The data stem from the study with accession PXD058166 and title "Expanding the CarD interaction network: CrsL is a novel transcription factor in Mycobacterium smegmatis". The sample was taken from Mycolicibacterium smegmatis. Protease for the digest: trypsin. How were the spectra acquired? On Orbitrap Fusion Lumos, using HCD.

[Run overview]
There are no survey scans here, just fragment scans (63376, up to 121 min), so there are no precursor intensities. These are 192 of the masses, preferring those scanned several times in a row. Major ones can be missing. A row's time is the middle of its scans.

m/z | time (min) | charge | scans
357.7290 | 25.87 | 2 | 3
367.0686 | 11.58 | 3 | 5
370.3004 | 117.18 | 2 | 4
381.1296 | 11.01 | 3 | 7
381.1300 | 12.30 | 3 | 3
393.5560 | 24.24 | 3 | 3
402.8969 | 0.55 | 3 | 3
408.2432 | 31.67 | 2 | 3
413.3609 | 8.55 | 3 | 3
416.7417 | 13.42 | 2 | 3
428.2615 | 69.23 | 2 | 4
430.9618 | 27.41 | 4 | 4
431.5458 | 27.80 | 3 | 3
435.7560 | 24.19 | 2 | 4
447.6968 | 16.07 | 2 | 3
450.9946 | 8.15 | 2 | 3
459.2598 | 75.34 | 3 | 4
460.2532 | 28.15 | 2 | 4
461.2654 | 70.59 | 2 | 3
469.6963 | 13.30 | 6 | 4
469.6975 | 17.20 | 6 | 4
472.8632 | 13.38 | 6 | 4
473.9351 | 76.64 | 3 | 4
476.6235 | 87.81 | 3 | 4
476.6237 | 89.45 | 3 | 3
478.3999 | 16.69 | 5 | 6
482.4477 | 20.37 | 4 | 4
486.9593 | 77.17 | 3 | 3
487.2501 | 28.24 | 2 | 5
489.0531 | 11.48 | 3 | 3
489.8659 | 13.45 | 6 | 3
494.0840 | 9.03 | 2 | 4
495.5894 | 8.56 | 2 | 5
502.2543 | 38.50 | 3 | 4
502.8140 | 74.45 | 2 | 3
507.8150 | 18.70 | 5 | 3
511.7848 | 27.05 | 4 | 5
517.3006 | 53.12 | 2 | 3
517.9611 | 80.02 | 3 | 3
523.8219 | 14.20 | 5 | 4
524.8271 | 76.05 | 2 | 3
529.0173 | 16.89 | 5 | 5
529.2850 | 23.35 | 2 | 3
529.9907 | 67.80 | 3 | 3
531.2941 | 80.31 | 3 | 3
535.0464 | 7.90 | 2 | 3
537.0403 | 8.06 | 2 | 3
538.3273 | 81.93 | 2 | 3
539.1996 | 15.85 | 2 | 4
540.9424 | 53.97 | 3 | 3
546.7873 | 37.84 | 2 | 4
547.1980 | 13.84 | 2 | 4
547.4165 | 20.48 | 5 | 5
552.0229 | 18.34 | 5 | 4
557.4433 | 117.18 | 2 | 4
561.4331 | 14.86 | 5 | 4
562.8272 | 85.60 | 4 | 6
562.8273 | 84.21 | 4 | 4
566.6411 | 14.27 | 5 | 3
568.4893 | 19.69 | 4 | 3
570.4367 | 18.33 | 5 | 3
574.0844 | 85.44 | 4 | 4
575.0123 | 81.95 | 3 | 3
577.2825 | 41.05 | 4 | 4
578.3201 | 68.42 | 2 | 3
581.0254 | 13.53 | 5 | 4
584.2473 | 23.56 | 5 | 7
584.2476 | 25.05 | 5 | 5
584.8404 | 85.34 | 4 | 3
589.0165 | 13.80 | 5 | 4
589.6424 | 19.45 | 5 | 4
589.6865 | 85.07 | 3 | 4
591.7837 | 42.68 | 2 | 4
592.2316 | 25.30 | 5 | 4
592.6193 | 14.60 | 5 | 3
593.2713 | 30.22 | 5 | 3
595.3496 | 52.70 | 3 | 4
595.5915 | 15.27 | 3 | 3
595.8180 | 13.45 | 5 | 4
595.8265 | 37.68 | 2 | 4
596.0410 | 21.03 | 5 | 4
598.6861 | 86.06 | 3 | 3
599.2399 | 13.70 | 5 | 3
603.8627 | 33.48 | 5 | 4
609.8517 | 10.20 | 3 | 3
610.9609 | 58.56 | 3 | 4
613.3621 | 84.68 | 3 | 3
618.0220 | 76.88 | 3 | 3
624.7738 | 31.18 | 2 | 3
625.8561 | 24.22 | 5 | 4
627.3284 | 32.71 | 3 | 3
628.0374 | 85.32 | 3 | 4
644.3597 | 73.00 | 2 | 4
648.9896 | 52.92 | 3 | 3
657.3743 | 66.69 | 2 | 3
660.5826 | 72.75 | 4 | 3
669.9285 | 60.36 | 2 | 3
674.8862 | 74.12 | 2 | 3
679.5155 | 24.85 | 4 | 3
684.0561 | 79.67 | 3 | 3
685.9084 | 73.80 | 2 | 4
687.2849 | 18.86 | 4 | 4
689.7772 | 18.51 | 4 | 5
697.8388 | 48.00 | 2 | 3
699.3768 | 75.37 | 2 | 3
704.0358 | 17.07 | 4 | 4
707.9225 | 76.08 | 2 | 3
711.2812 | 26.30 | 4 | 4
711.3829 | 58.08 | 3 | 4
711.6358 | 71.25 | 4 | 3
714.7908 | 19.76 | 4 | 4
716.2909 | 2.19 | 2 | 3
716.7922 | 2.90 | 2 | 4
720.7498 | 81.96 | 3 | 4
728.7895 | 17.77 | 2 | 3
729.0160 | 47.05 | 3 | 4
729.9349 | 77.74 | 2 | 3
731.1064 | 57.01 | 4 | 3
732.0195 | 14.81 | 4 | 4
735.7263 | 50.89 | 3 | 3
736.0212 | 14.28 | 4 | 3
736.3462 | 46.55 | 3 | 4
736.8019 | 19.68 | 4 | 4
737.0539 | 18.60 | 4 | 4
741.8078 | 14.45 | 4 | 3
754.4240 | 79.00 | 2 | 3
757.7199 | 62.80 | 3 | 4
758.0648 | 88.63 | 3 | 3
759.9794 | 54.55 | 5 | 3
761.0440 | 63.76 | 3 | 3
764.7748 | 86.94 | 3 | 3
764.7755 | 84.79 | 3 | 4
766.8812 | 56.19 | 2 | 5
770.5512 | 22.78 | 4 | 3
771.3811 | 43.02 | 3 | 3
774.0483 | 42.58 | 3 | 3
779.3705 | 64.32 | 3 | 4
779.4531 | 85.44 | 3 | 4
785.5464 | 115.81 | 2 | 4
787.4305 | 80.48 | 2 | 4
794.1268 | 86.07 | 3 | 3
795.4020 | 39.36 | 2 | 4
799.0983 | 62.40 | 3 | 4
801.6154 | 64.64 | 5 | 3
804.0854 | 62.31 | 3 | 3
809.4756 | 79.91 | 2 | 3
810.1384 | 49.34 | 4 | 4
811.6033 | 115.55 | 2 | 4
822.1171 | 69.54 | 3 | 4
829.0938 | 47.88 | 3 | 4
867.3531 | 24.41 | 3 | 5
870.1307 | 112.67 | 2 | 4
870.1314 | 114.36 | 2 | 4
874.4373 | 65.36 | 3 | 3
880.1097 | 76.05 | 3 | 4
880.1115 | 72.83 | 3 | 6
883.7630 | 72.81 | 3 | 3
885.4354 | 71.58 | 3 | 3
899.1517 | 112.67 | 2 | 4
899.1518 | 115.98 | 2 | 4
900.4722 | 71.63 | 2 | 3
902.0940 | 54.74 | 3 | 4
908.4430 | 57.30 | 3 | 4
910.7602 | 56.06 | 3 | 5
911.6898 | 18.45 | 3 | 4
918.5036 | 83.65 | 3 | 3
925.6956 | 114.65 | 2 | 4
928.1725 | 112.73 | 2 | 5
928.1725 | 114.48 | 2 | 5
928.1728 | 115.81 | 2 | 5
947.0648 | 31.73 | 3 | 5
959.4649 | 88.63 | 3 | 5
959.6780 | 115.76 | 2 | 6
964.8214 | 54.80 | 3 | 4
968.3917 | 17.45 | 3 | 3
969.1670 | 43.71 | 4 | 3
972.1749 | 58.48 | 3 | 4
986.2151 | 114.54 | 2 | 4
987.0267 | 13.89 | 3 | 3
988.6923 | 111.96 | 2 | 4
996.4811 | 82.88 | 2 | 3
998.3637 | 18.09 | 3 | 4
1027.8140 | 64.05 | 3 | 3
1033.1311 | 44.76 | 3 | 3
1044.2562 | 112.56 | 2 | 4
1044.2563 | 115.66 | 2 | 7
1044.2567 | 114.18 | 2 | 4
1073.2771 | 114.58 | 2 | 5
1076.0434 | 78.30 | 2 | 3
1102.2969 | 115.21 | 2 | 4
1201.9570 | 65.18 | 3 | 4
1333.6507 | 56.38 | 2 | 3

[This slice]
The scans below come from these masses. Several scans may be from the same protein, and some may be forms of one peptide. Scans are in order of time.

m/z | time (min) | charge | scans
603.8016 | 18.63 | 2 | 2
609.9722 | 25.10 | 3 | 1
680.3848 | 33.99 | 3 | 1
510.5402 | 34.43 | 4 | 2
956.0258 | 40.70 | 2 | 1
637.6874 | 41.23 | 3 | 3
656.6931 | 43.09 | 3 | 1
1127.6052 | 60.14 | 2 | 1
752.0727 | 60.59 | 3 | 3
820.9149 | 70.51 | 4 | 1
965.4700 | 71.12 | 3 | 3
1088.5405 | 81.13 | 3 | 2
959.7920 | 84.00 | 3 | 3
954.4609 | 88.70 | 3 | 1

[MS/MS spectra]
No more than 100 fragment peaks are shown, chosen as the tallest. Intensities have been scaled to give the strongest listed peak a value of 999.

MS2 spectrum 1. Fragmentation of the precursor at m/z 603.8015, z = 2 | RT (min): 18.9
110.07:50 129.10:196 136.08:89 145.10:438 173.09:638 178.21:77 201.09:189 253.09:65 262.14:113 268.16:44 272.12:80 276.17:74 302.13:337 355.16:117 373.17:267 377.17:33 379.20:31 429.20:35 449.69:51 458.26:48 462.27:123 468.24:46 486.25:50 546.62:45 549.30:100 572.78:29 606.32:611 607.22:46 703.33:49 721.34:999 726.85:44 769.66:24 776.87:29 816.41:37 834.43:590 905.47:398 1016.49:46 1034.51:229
Matches:
* TAEALDGSSVTR (prob. 0.99)
Fragment annotation: 145.10: a2, 173.09: b2, 201.09: int(AE), 272.12: int(AEA), 276.17: y2, 302.13: b3, 355.16: b4-H2O, 373.17: b4, 429.20: int(EALD), 458.26: a5, 462.27: y4, 468.24: b5-H2O, 486.25: b5, 549.30: y5, 606.32: y6, 703.33: y7-H2O, 721.34: y7, 816.41: y8-H2O, 834.43: y8, 905.47: y9, 1016.49: y10-H2O, 1034.51: y10

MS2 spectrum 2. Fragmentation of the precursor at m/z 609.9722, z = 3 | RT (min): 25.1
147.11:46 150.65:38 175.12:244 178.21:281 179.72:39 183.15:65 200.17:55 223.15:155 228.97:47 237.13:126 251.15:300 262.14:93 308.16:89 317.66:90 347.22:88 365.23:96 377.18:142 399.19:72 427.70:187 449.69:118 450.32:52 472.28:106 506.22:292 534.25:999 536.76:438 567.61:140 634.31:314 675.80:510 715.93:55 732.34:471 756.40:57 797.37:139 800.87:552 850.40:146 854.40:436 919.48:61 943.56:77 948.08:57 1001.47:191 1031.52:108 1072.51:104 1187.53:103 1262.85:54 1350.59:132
Matches:
* KVHLYDAFGYKESDR (prob. 0.99)
Fragment annotation: 175.12: y1, 200.17: a2, 223.15: int(HL-CO), 237.13: int(VH), 251.15: int(HL), 317.66: y5++, 347.22: b3-H2O, 365.23: b3, 377.18: y3, 399.19: y6++, 427.70: y7++, 506.22: y4, 534.25: y13+++, 536.76: y9++, 634.31: y5, 675.80: y11++, 732.34: y12++, 756.40: b6, 797.37: y6, 800.87: y13++, 850.40: y14++, 854.40: y7, 1001.47: y8, 1031.52: b9, 1072.51: y9, 1187.53: y10, 1350.59: y11

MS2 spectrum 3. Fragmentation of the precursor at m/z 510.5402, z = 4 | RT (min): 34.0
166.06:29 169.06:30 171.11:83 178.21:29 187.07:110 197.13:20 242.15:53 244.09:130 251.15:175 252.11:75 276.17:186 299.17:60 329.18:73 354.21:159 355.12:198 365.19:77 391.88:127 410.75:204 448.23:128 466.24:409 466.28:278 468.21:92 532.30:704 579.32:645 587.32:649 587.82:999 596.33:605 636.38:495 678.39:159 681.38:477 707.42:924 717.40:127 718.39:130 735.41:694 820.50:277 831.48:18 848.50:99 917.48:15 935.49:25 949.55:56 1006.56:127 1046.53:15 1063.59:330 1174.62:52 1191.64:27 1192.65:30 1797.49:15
Matches:
* IHNTLVGIQGGEIAAVYRK (prob. 0.99)
Fragment annotation: 169.06: int(GE-H2O), 171.11: int(GI), 187.07: int(GE), 242.15: int(IQ), 244.09: int(GGE), 251.15: b2, 252.11: int(HN), 299.17: int(GIQ), 329.18: int(NTL), 354.21: y6++, 365.19: b3, 410.75: y7++, 448.23: b4-H2O, 466.24: b4, 466.28: y3, 532.30: y10++, 579.32: b5, 587.32: y11-H2O++, 587.82: y11-NH3++, 596.33: y11++, 636.38: y5, 678.39: b6, 681.38: y13++, 707.42: y6, 717.40: b7-H2O, 718.39: b7-NH3, 735.41: b7, 820.50: y7, 831.48: b8-NH3, 848.50: b8, 949.55: y8, 1006.56: y9, 1063.59: y10, 1174.62: y11-NH3, 1191.64: y11, 1192.65: y11 iso1

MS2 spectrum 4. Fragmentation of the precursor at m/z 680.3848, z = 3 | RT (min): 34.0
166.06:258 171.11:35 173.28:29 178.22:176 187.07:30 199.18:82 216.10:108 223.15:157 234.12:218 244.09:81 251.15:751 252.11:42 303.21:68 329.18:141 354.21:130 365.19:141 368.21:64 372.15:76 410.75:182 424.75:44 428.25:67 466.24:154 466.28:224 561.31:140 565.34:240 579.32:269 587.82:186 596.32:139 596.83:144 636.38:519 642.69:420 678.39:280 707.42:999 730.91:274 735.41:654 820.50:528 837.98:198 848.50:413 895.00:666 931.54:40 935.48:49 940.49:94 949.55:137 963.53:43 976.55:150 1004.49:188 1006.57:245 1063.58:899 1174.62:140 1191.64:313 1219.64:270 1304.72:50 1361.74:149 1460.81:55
Same neutral mass as scan 3, at another charge and at about the same time. The peaks in common include scan 3's y6++, y7, y7++, y8, y9, y10, y11 and y11++.
Matches:
* IHNTLVGIQGGEIAAVYRK (prob. 0.99)
Fragment annotation: 171.11: int(GI), 187.07: int(GE), 216.10: int(NT), 223.15: a2, 244.09: int(GGE), 251.15: b2, 252.11: int(HN), 303.21: y2, 329.18: int(NTL), 354.21: y6++, 365.19: b3, 368.21: b7++, 372.15: int(QGGE), 410.75: y7++, 424.75: b8++, 428.25: int(NTLV), 466.24: b4, 466.28: y3, 561.31: b5-H2O, 565.34: y4, 579.32: b5, 587.82: y11-NH3++, 596.32: y11++, 596.83: y11++ iso1, 636.38: y5, 642.69: y18+++, 678.39: b6, 707.42: y6, 730.91: y14++, 735.41: b7, 820.50: y7, 837.98: y16++, 848.50: b8, 895.00: y17++, 931.54: y8-H2O, 949.55: y8, 963.53: y18++, 976.55: b9, 1006.57: y9, 1063.58: y10, 1174.62: y11-NH3, 1191.64: y11, 1219.64: b12, 1304.72: y12, 1361.74: y13, 1460.81: y14

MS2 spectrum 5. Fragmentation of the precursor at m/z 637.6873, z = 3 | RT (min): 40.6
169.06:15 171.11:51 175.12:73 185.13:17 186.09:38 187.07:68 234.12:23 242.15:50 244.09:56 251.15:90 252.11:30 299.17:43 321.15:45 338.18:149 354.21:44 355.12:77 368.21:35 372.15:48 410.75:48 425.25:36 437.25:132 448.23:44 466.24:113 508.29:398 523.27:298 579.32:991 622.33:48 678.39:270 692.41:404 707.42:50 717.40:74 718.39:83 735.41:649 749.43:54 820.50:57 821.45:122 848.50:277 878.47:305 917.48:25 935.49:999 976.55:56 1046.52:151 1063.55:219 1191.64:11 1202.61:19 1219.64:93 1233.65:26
Against scan 3, the neutral mass is about 128.09 Da lighter. The peaks in common include scan 3's b2, b4, b5, b6, b7 and b8. Shifted by that mass: scan 3's y3 to 338.18 (y2 here), y5 to 508.29 (y4 here), y7 to 692.41 (y6 here), y8 to 821.45 (y7 here), y9 to 878.47 (y8 here).
Matches:
* IHNTLVGIQGGEIAAVYR (prob. 0.99)
Fragment annotation: 169.06: int(GE-H2O), 171.11: int(GI), 175.12: y1, 185.13: int(IA), 186.09: int(QG), 187.07: int(GE), 242.15: int(IQ), 244.09: int(GGE), 251.15: b2, 252.11: int(HN), 299.17: int(GIQ), 321.15: y2-NH3, 338.18: y2, 368.21: b7++, 372.15: int(QGGE), 437.25: y3, 448.23: b4-H2O, 466.24: b4, 508.29: y4, 523.27: y10-H2O++, 579.32: b5, 678.39: b6, 692.41: y6, 707.42: a7, 717.40: b7-H2O, 718.39: b7-NH3, 735.41: b7, 820.50: a8, 821.45: y7, 848.50: b8, 878.47: y8, 917.48: y9-H2O, 935.49: y9, 976.55: b9, 1046.52: y10-NH3, 1063.55: y10, 1191.64: a12, 1202.61: b12-NH3, 1219.64: b12, 1233.65: y12

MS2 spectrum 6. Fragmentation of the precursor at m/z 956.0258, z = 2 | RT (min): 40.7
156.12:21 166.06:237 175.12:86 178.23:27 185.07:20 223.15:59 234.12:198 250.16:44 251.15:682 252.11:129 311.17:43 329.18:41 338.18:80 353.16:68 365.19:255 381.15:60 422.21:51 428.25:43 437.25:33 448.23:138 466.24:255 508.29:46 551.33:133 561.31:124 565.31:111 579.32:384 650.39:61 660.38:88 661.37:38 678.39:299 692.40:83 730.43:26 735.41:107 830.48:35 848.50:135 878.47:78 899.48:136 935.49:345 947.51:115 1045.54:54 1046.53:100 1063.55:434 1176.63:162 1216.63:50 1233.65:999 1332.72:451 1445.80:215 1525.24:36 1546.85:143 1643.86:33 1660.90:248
Same neutral mass as scan 5, in a different charge state and at about the same time. Shared peaks include that scan's y2, y3, y4, y6, y8, y9, y10 and y12.
Matches:
* IHNTLVGIQGGEIAAVYR (prob. 0.99)
Fragment annotation: 175.12: y1, 223.15: a2, 251.15: b2, 252.11: int(HN), 311.17: int(NTL-H2O), 329.18: int(NTL), 338.18: y2, 353.16: int(HNT), 365.19: b3, 428.25: int(NTLV), 437.25: y3, 448.23: b4-H2O, 466.24: b4, 508.29: y4, 551.33: a5, 561.31: b5-H2O, 579.32: b5, 650.39: a6, 660.38: b6-H2O, 661.37: b6-NH3, 678.39: b6, 692.40: y6, 735.41: b7, 830.48: b8-H2O, 848.50: b8, 878.47: y8, 899.48: y17++, 935.49: y9, 947.51: parent-NH3++, 1045.54: y10-H2O, 1046.53: y10-NH3, 1063.55: y10, 1176.63: y11, 1216.63: y12-NH3, 1233.65: y12, 1332.72: b13, 1445.80: y14, 1546.85: y15, 1643.86: y16-NH3, 1660.90: y16

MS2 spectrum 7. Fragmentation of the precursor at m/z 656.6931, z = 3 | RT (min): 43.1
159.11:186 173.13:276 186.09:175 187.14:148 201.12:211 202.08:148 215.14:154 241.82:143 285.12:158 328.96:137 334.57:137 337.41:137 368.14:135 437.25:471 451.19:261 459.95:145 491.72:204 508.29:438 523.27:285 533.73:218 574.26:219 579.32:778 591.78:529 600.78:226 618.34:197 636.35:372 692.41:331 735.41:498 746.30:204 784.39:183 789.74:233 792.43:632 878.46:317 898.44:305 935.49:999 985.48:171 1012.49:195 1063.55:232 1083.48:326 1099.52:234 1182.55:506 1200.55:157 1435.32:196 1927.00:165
Against scan 5, the neutral mass is about 57.02 Da heavier. Recurring here: that scan's y3, y4, y6, y8, y9 and y10. Shifted by that mass: scan 5's b5 to 636.35, b6 to 735.41, b7 to 792.43.
Matches:
* [Carbamidomethyl]-IHNTLVGIQGGEIAAVYR (prob. 0.65)
* IH[Carbamidomethyl]NTLVGIQGGEIAAVYR (prob. 0.10)
Fragment annotation, taking the likeliest candidate: 186.09: int(QG), 187.14: int(TL-CO), 215.14: int(TL), 437.25: y3, 508.29: y4, 579.32: y5, 618.34: b5-H2O, 636.35: b5, 692.41: y6, 735.41: b6, 792.43: b7, 878.46: y8, 935.49: y9, 1063.55: y10

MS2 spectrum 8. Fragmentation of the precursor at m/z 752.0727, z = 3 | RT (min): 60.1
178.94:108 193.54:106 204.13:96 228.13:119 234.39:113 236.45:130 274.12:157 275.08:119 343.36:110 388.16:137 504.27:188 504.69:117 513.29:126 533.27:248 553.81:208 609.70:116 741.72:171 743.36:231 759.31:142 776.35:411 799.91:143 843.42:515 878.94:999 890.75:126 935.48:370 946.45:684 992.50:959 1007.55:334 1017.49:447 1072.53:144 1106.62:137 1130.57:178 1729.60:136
Matches:
* LAQAGAELGLTVIAGINESAGNGK (prob. 0.90)
Fragment annotation: 204.13: y2, 533.27: y6, 776.35: y8, 946.45: y10, 1007.55: b11-H2O, 1017.49: y11, 1106.62: b12-H2O, 1130.57: y12

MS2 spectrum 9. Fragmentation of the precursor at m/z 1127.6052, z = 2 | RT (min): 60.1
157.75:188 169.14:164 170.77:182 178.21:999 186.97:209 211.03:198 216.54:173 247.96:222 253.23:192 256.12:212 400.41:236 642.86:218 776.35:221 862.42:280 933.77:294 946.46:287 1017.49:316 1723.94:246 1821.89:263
Same neutral mass as scan 8, in a different charge state and at about the same time. The peaks in common include scan 8's y8, y10 and y11.
Matches:
* LAQAGAELGLTVIAGINESAGNGK (prob. 0.60)
Fragment annotation: 776.35: y8, 946.46: y10, 1017.49: y11

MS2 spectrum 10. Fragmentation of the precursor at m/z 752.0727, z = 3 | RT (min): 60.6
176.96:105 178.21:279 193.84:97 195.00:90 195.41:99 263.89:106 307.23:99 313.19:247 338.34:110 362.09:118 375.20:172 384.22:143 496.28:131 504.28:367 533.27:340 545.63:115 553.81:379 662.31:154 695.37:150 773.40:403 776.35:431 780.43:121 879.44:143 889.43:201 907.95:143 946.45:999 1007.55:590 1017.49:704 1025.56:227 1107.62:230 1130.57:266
The same precursor as scan 8. Recurring here: that scan's y6, y8, y10, y11 and y12.
Matches:
* LAQAGAELGLTVIAGINESAGNGK (prob. 0.90)
Fragment annotation: 313.19: b3, 375.20: y4, 384.22: b4, 533.27: y6, 662.31: y7, 776.35: y8, 889.43: y9, 946.45: y10, 1007.55: b11-H2O, 1017.49: y11, 1025.56: b11, 1130.57: y12

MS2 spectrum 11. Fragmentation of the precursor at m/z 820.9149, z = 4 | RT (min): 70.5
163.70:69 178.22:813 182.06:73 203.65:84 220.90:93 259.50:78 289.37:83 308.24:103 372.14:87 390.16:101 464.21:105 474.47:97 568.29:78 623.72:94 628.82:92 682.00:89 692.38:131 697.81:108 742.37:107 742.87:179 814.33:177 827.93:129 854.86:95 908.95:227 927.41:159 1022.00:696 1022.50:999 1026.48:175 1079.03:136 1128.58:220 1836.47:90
Matches:
* QAADQNADLVVLPEYAVFTVPTMDDRFVR (prob. 0.90)
Fragment annotation: 390.16: int(PEY), 692.38: y5, 742.37: y12++, 742.87: y12++ iso1, 814.33: b8, 908.95: y15++, 927.41: b9, 1022.00: y17++, 1022.50: y17++ iso1, 1026.48: b10

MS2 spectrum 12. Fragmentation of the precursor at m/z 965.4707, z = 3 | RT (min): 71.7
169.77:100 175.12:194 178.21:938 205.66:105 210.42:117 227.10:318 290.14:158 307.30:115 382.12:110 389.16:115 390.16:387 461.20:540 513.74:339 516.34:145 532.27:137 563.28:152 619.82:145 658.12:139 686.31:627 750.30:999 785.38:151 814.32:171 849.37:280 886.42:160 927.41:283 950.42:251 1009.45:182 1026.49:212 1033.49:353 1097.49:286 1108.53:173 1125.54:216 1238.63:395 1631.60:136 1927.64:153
Compared with scan 11, the neutral mass is about 386.24 Da lighter. Shared peaks include scan 11's b8, b9 and b10.
Matches:
* QAADQNADLVVLPEYAVFTVPTM[Oxidation]DDR (prob. 0.90)
Fragment annotation: 175.12: y1, 227.10: int(PE), 290.14: y2, 390.16: int(PEY), 461.20: int(PEYA), 686.31: y6-CH4SO, 750.30: y6, 785.38: y7-CH4SO, 814.32: b8, 849.37: y7, 886.42: y8-CH4SO, 927.41: b9, 950.42: y8, 1009.45: b10-NH3, 1026.49: b10, 1033.49: y9-CH4SO, 1097.49: y9, 1125.54: b11, 1238.63: b12

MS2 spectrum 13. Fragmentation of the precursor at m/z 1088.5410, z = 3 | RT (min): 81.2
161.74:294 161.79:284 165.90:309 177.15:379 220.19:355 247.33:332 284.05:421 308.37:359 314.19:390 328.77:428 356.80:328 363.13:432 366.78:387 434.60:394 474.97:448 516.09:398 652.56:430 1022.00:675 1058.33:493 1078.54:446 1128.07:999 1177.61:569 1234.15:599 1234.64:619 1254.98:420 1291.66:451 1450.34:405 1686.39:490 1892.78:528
Matches:
* [Gln->pyro-Glu]-QAADQNADLVVLPEYAVFTVPTMDDRFVR (prob. 0.60)
Fragment annotation: 1022.00: y17++, 1078.54: y18++, 1128.07: y19++, 1177.61: y20++, 1234.15: y21++, 1291.66: y22++

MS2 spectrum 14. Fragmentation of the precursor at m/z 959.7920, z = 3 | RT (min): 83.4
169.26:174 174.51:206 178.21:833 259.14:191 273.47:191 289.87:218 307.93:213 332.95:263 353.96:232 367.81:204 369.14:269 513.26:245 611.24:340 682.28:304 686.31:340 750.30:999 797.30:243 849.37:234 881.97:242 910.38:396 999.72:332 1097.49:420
Compared with scan 12, the neutral mass is about 17.04 Da lighter. Shared peaks include scan 12's y6, y7 and y9. Moved by the same mass: that scan's b8 to 797.30, b9 to 910.38.
Matches:
* [Gln->pyro-Glu]-QAADQNADLVVLPEYAVFTVPTM[Oxidation]DDR (prob. 0.90)
Fragment annotation: 369.14: b4, 611.24: b6, 682.28: b7, 686.31: y6-CH4SO, 750.30: y6, 797.30: b8, 849.37: y7, 910.38: b9, 1097.49: y9

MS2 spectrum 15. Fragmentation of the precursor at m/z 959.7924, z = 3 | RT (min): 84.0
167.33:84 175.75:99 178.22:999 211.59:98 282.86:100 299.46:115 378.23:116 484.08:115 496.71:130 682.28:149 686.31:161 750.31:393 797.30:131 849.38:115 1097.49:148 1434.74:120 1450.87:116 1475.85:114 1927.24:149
The same precursor as scan 14. The peaks in common include scan 14's b7, b8, y6, y7 and y9.
Matches:
* [Gln->pyro-Glu]-QAADQNADLVVLPEYAVFTVPTM[Oxidation]DDR (prob. 0.60)
Fragment annotation: 682.28: b7, 686.31: y6-CH4SO, 750.31: y6, 797.30: b8, 849.38: y7, 1097.49: y9

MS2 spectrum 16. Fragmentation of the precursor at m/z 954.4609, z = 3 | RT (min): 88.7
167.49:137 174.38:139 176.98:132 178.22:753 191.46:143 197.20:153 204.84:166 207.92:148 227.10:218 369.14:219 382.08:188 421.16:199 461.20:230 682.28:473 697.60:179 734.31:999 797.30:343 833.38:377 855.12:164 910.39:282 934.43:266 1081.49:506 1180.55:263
Relative to scan 14, this peptide measures about 15.99 Da lighter. Shared peaks include scan 14's b4, b7, b8 and b9. Shifted by that mass: that scan's y6 to 734.31, y7 to 833.38, y9 to 1081.49.
Matches:
* [Gln->pyro-Glu]-QAADQNADLVVLPEYAVFTVPTMDDR (prob. 0.90)
Fragment annotation: 227.10: int(PE), 369.14: b4, 461.20: int(PEYA), 682.28: b7, 734.31: y6, 797.30: b8, 833.38: y7, 910.39: b9, 934.43: y8, 1081.49: y9, 1180.55: y10

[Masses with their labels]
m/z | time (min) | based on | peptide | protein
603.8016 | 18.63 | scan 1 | TAEALDGSSVTR | Nitrilase/cyanide hydratase and apolipoprotein N-acyltransferase (A0QXL6)
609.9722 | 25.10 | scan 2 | KVHLYDAFGYKESDR | Nitrilase/cyanide hydratase and apolipoprotein N-acyltransferase (A0QXL6)
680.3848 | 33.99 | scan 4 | IHNTLVGIQGGEIAAVYRK | Nitrilase/cyanide hydratase and apolipoprotein N-acyltransferase (A0QXL6)
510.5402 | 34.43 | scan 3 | IHNTLVGIQGGEIAAVYRK | Nitrilase/cyanide hydratase and apolipoprotein N-acyltransferase (A0QXL6)
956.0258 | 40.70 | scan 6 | IHNTLVGIQGGEIAAVYR | Nitrilase/cyanide hydratase and apolipoprotein N-acyltransferase (A0QXL6)
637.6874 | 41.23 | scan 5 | IHNTLVGIQGGEIAAVYR | Nitrilase/cyanide hydratase and apolipoprotein N-acyltransferase (A0QXL6)
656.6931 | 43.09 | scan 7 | [Carbamidomethyl]-IHNTLVGIQGGEIAAVYR (uncertain) | Nitrilase/cyanide hydratase and apolipoprotein N-acyltransferase (A0QXL6), if the peptide is right
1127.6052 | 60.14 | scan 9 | LAQAGAELGLTVIAGINESAGNGK (uncertain) | Nitrilase/cyanide hydratase and apolipoprotein N-acyltransferase (A0QXL6), if the peptide is right
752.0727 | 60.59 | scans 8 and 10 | LAQAGAELGLTVIAGINESAGNGK | Nitrilase/cyanide hydratase and apolipoprotein N-acyltransferase (A0QXL6)
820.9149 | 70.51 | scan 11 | QAADQNADLVVLPEYAVFTVPTMDDRFVR | Nitrilase/cyanide hydratase and apolipoprotein N-acyltransferase (A0QXL6)
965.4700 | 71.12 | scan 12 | QAADQNADLVVLPEYAVFTVPTM[Oxidation]DDR | Nitrilase/cyanide hydratase and apolipoprotein N-acyltransferase (A0QXL6)
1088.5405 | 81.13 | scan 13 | [Gln->pyro-Glu]-QAADQNADLVVLPEYAVFTVPTMDDRFVR (uncertain) | Nitrilase/cyanide hydratase and apolipoprotein N-acyltransferase (A0QXL6), if the peptide is right
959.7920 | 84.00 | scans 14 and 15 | [Gln->pyro-Glu]-QAADQNADLVVLPEYAVFTVPTM[Oxidation]DDR | Nitrilase/cyanide hydratase and apolipoprotein N-acyltransferase (A0QXL6)
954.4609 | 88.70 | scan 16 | [Gln->pyro-Glu]-QAADQNADLVVLPEYAVFTVPTMDDR | Nitrilase/cyanide hydratase and apolipoprotein N-acyltransferase (A0QXL6)

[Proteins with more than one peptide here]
- Scans 1, 2, 3, 4, 5, 6, 8, 10, 11, 12, 14 and 16: 7 peptides of Nitrilase/cyanide hydratase and apolipoprotein N-acyltransferase (MSMEG_3347, A0QXL6). These scans cover residues 29-126 of its 265 residues. Scans 7, 9, 13 and 15 may belong here too.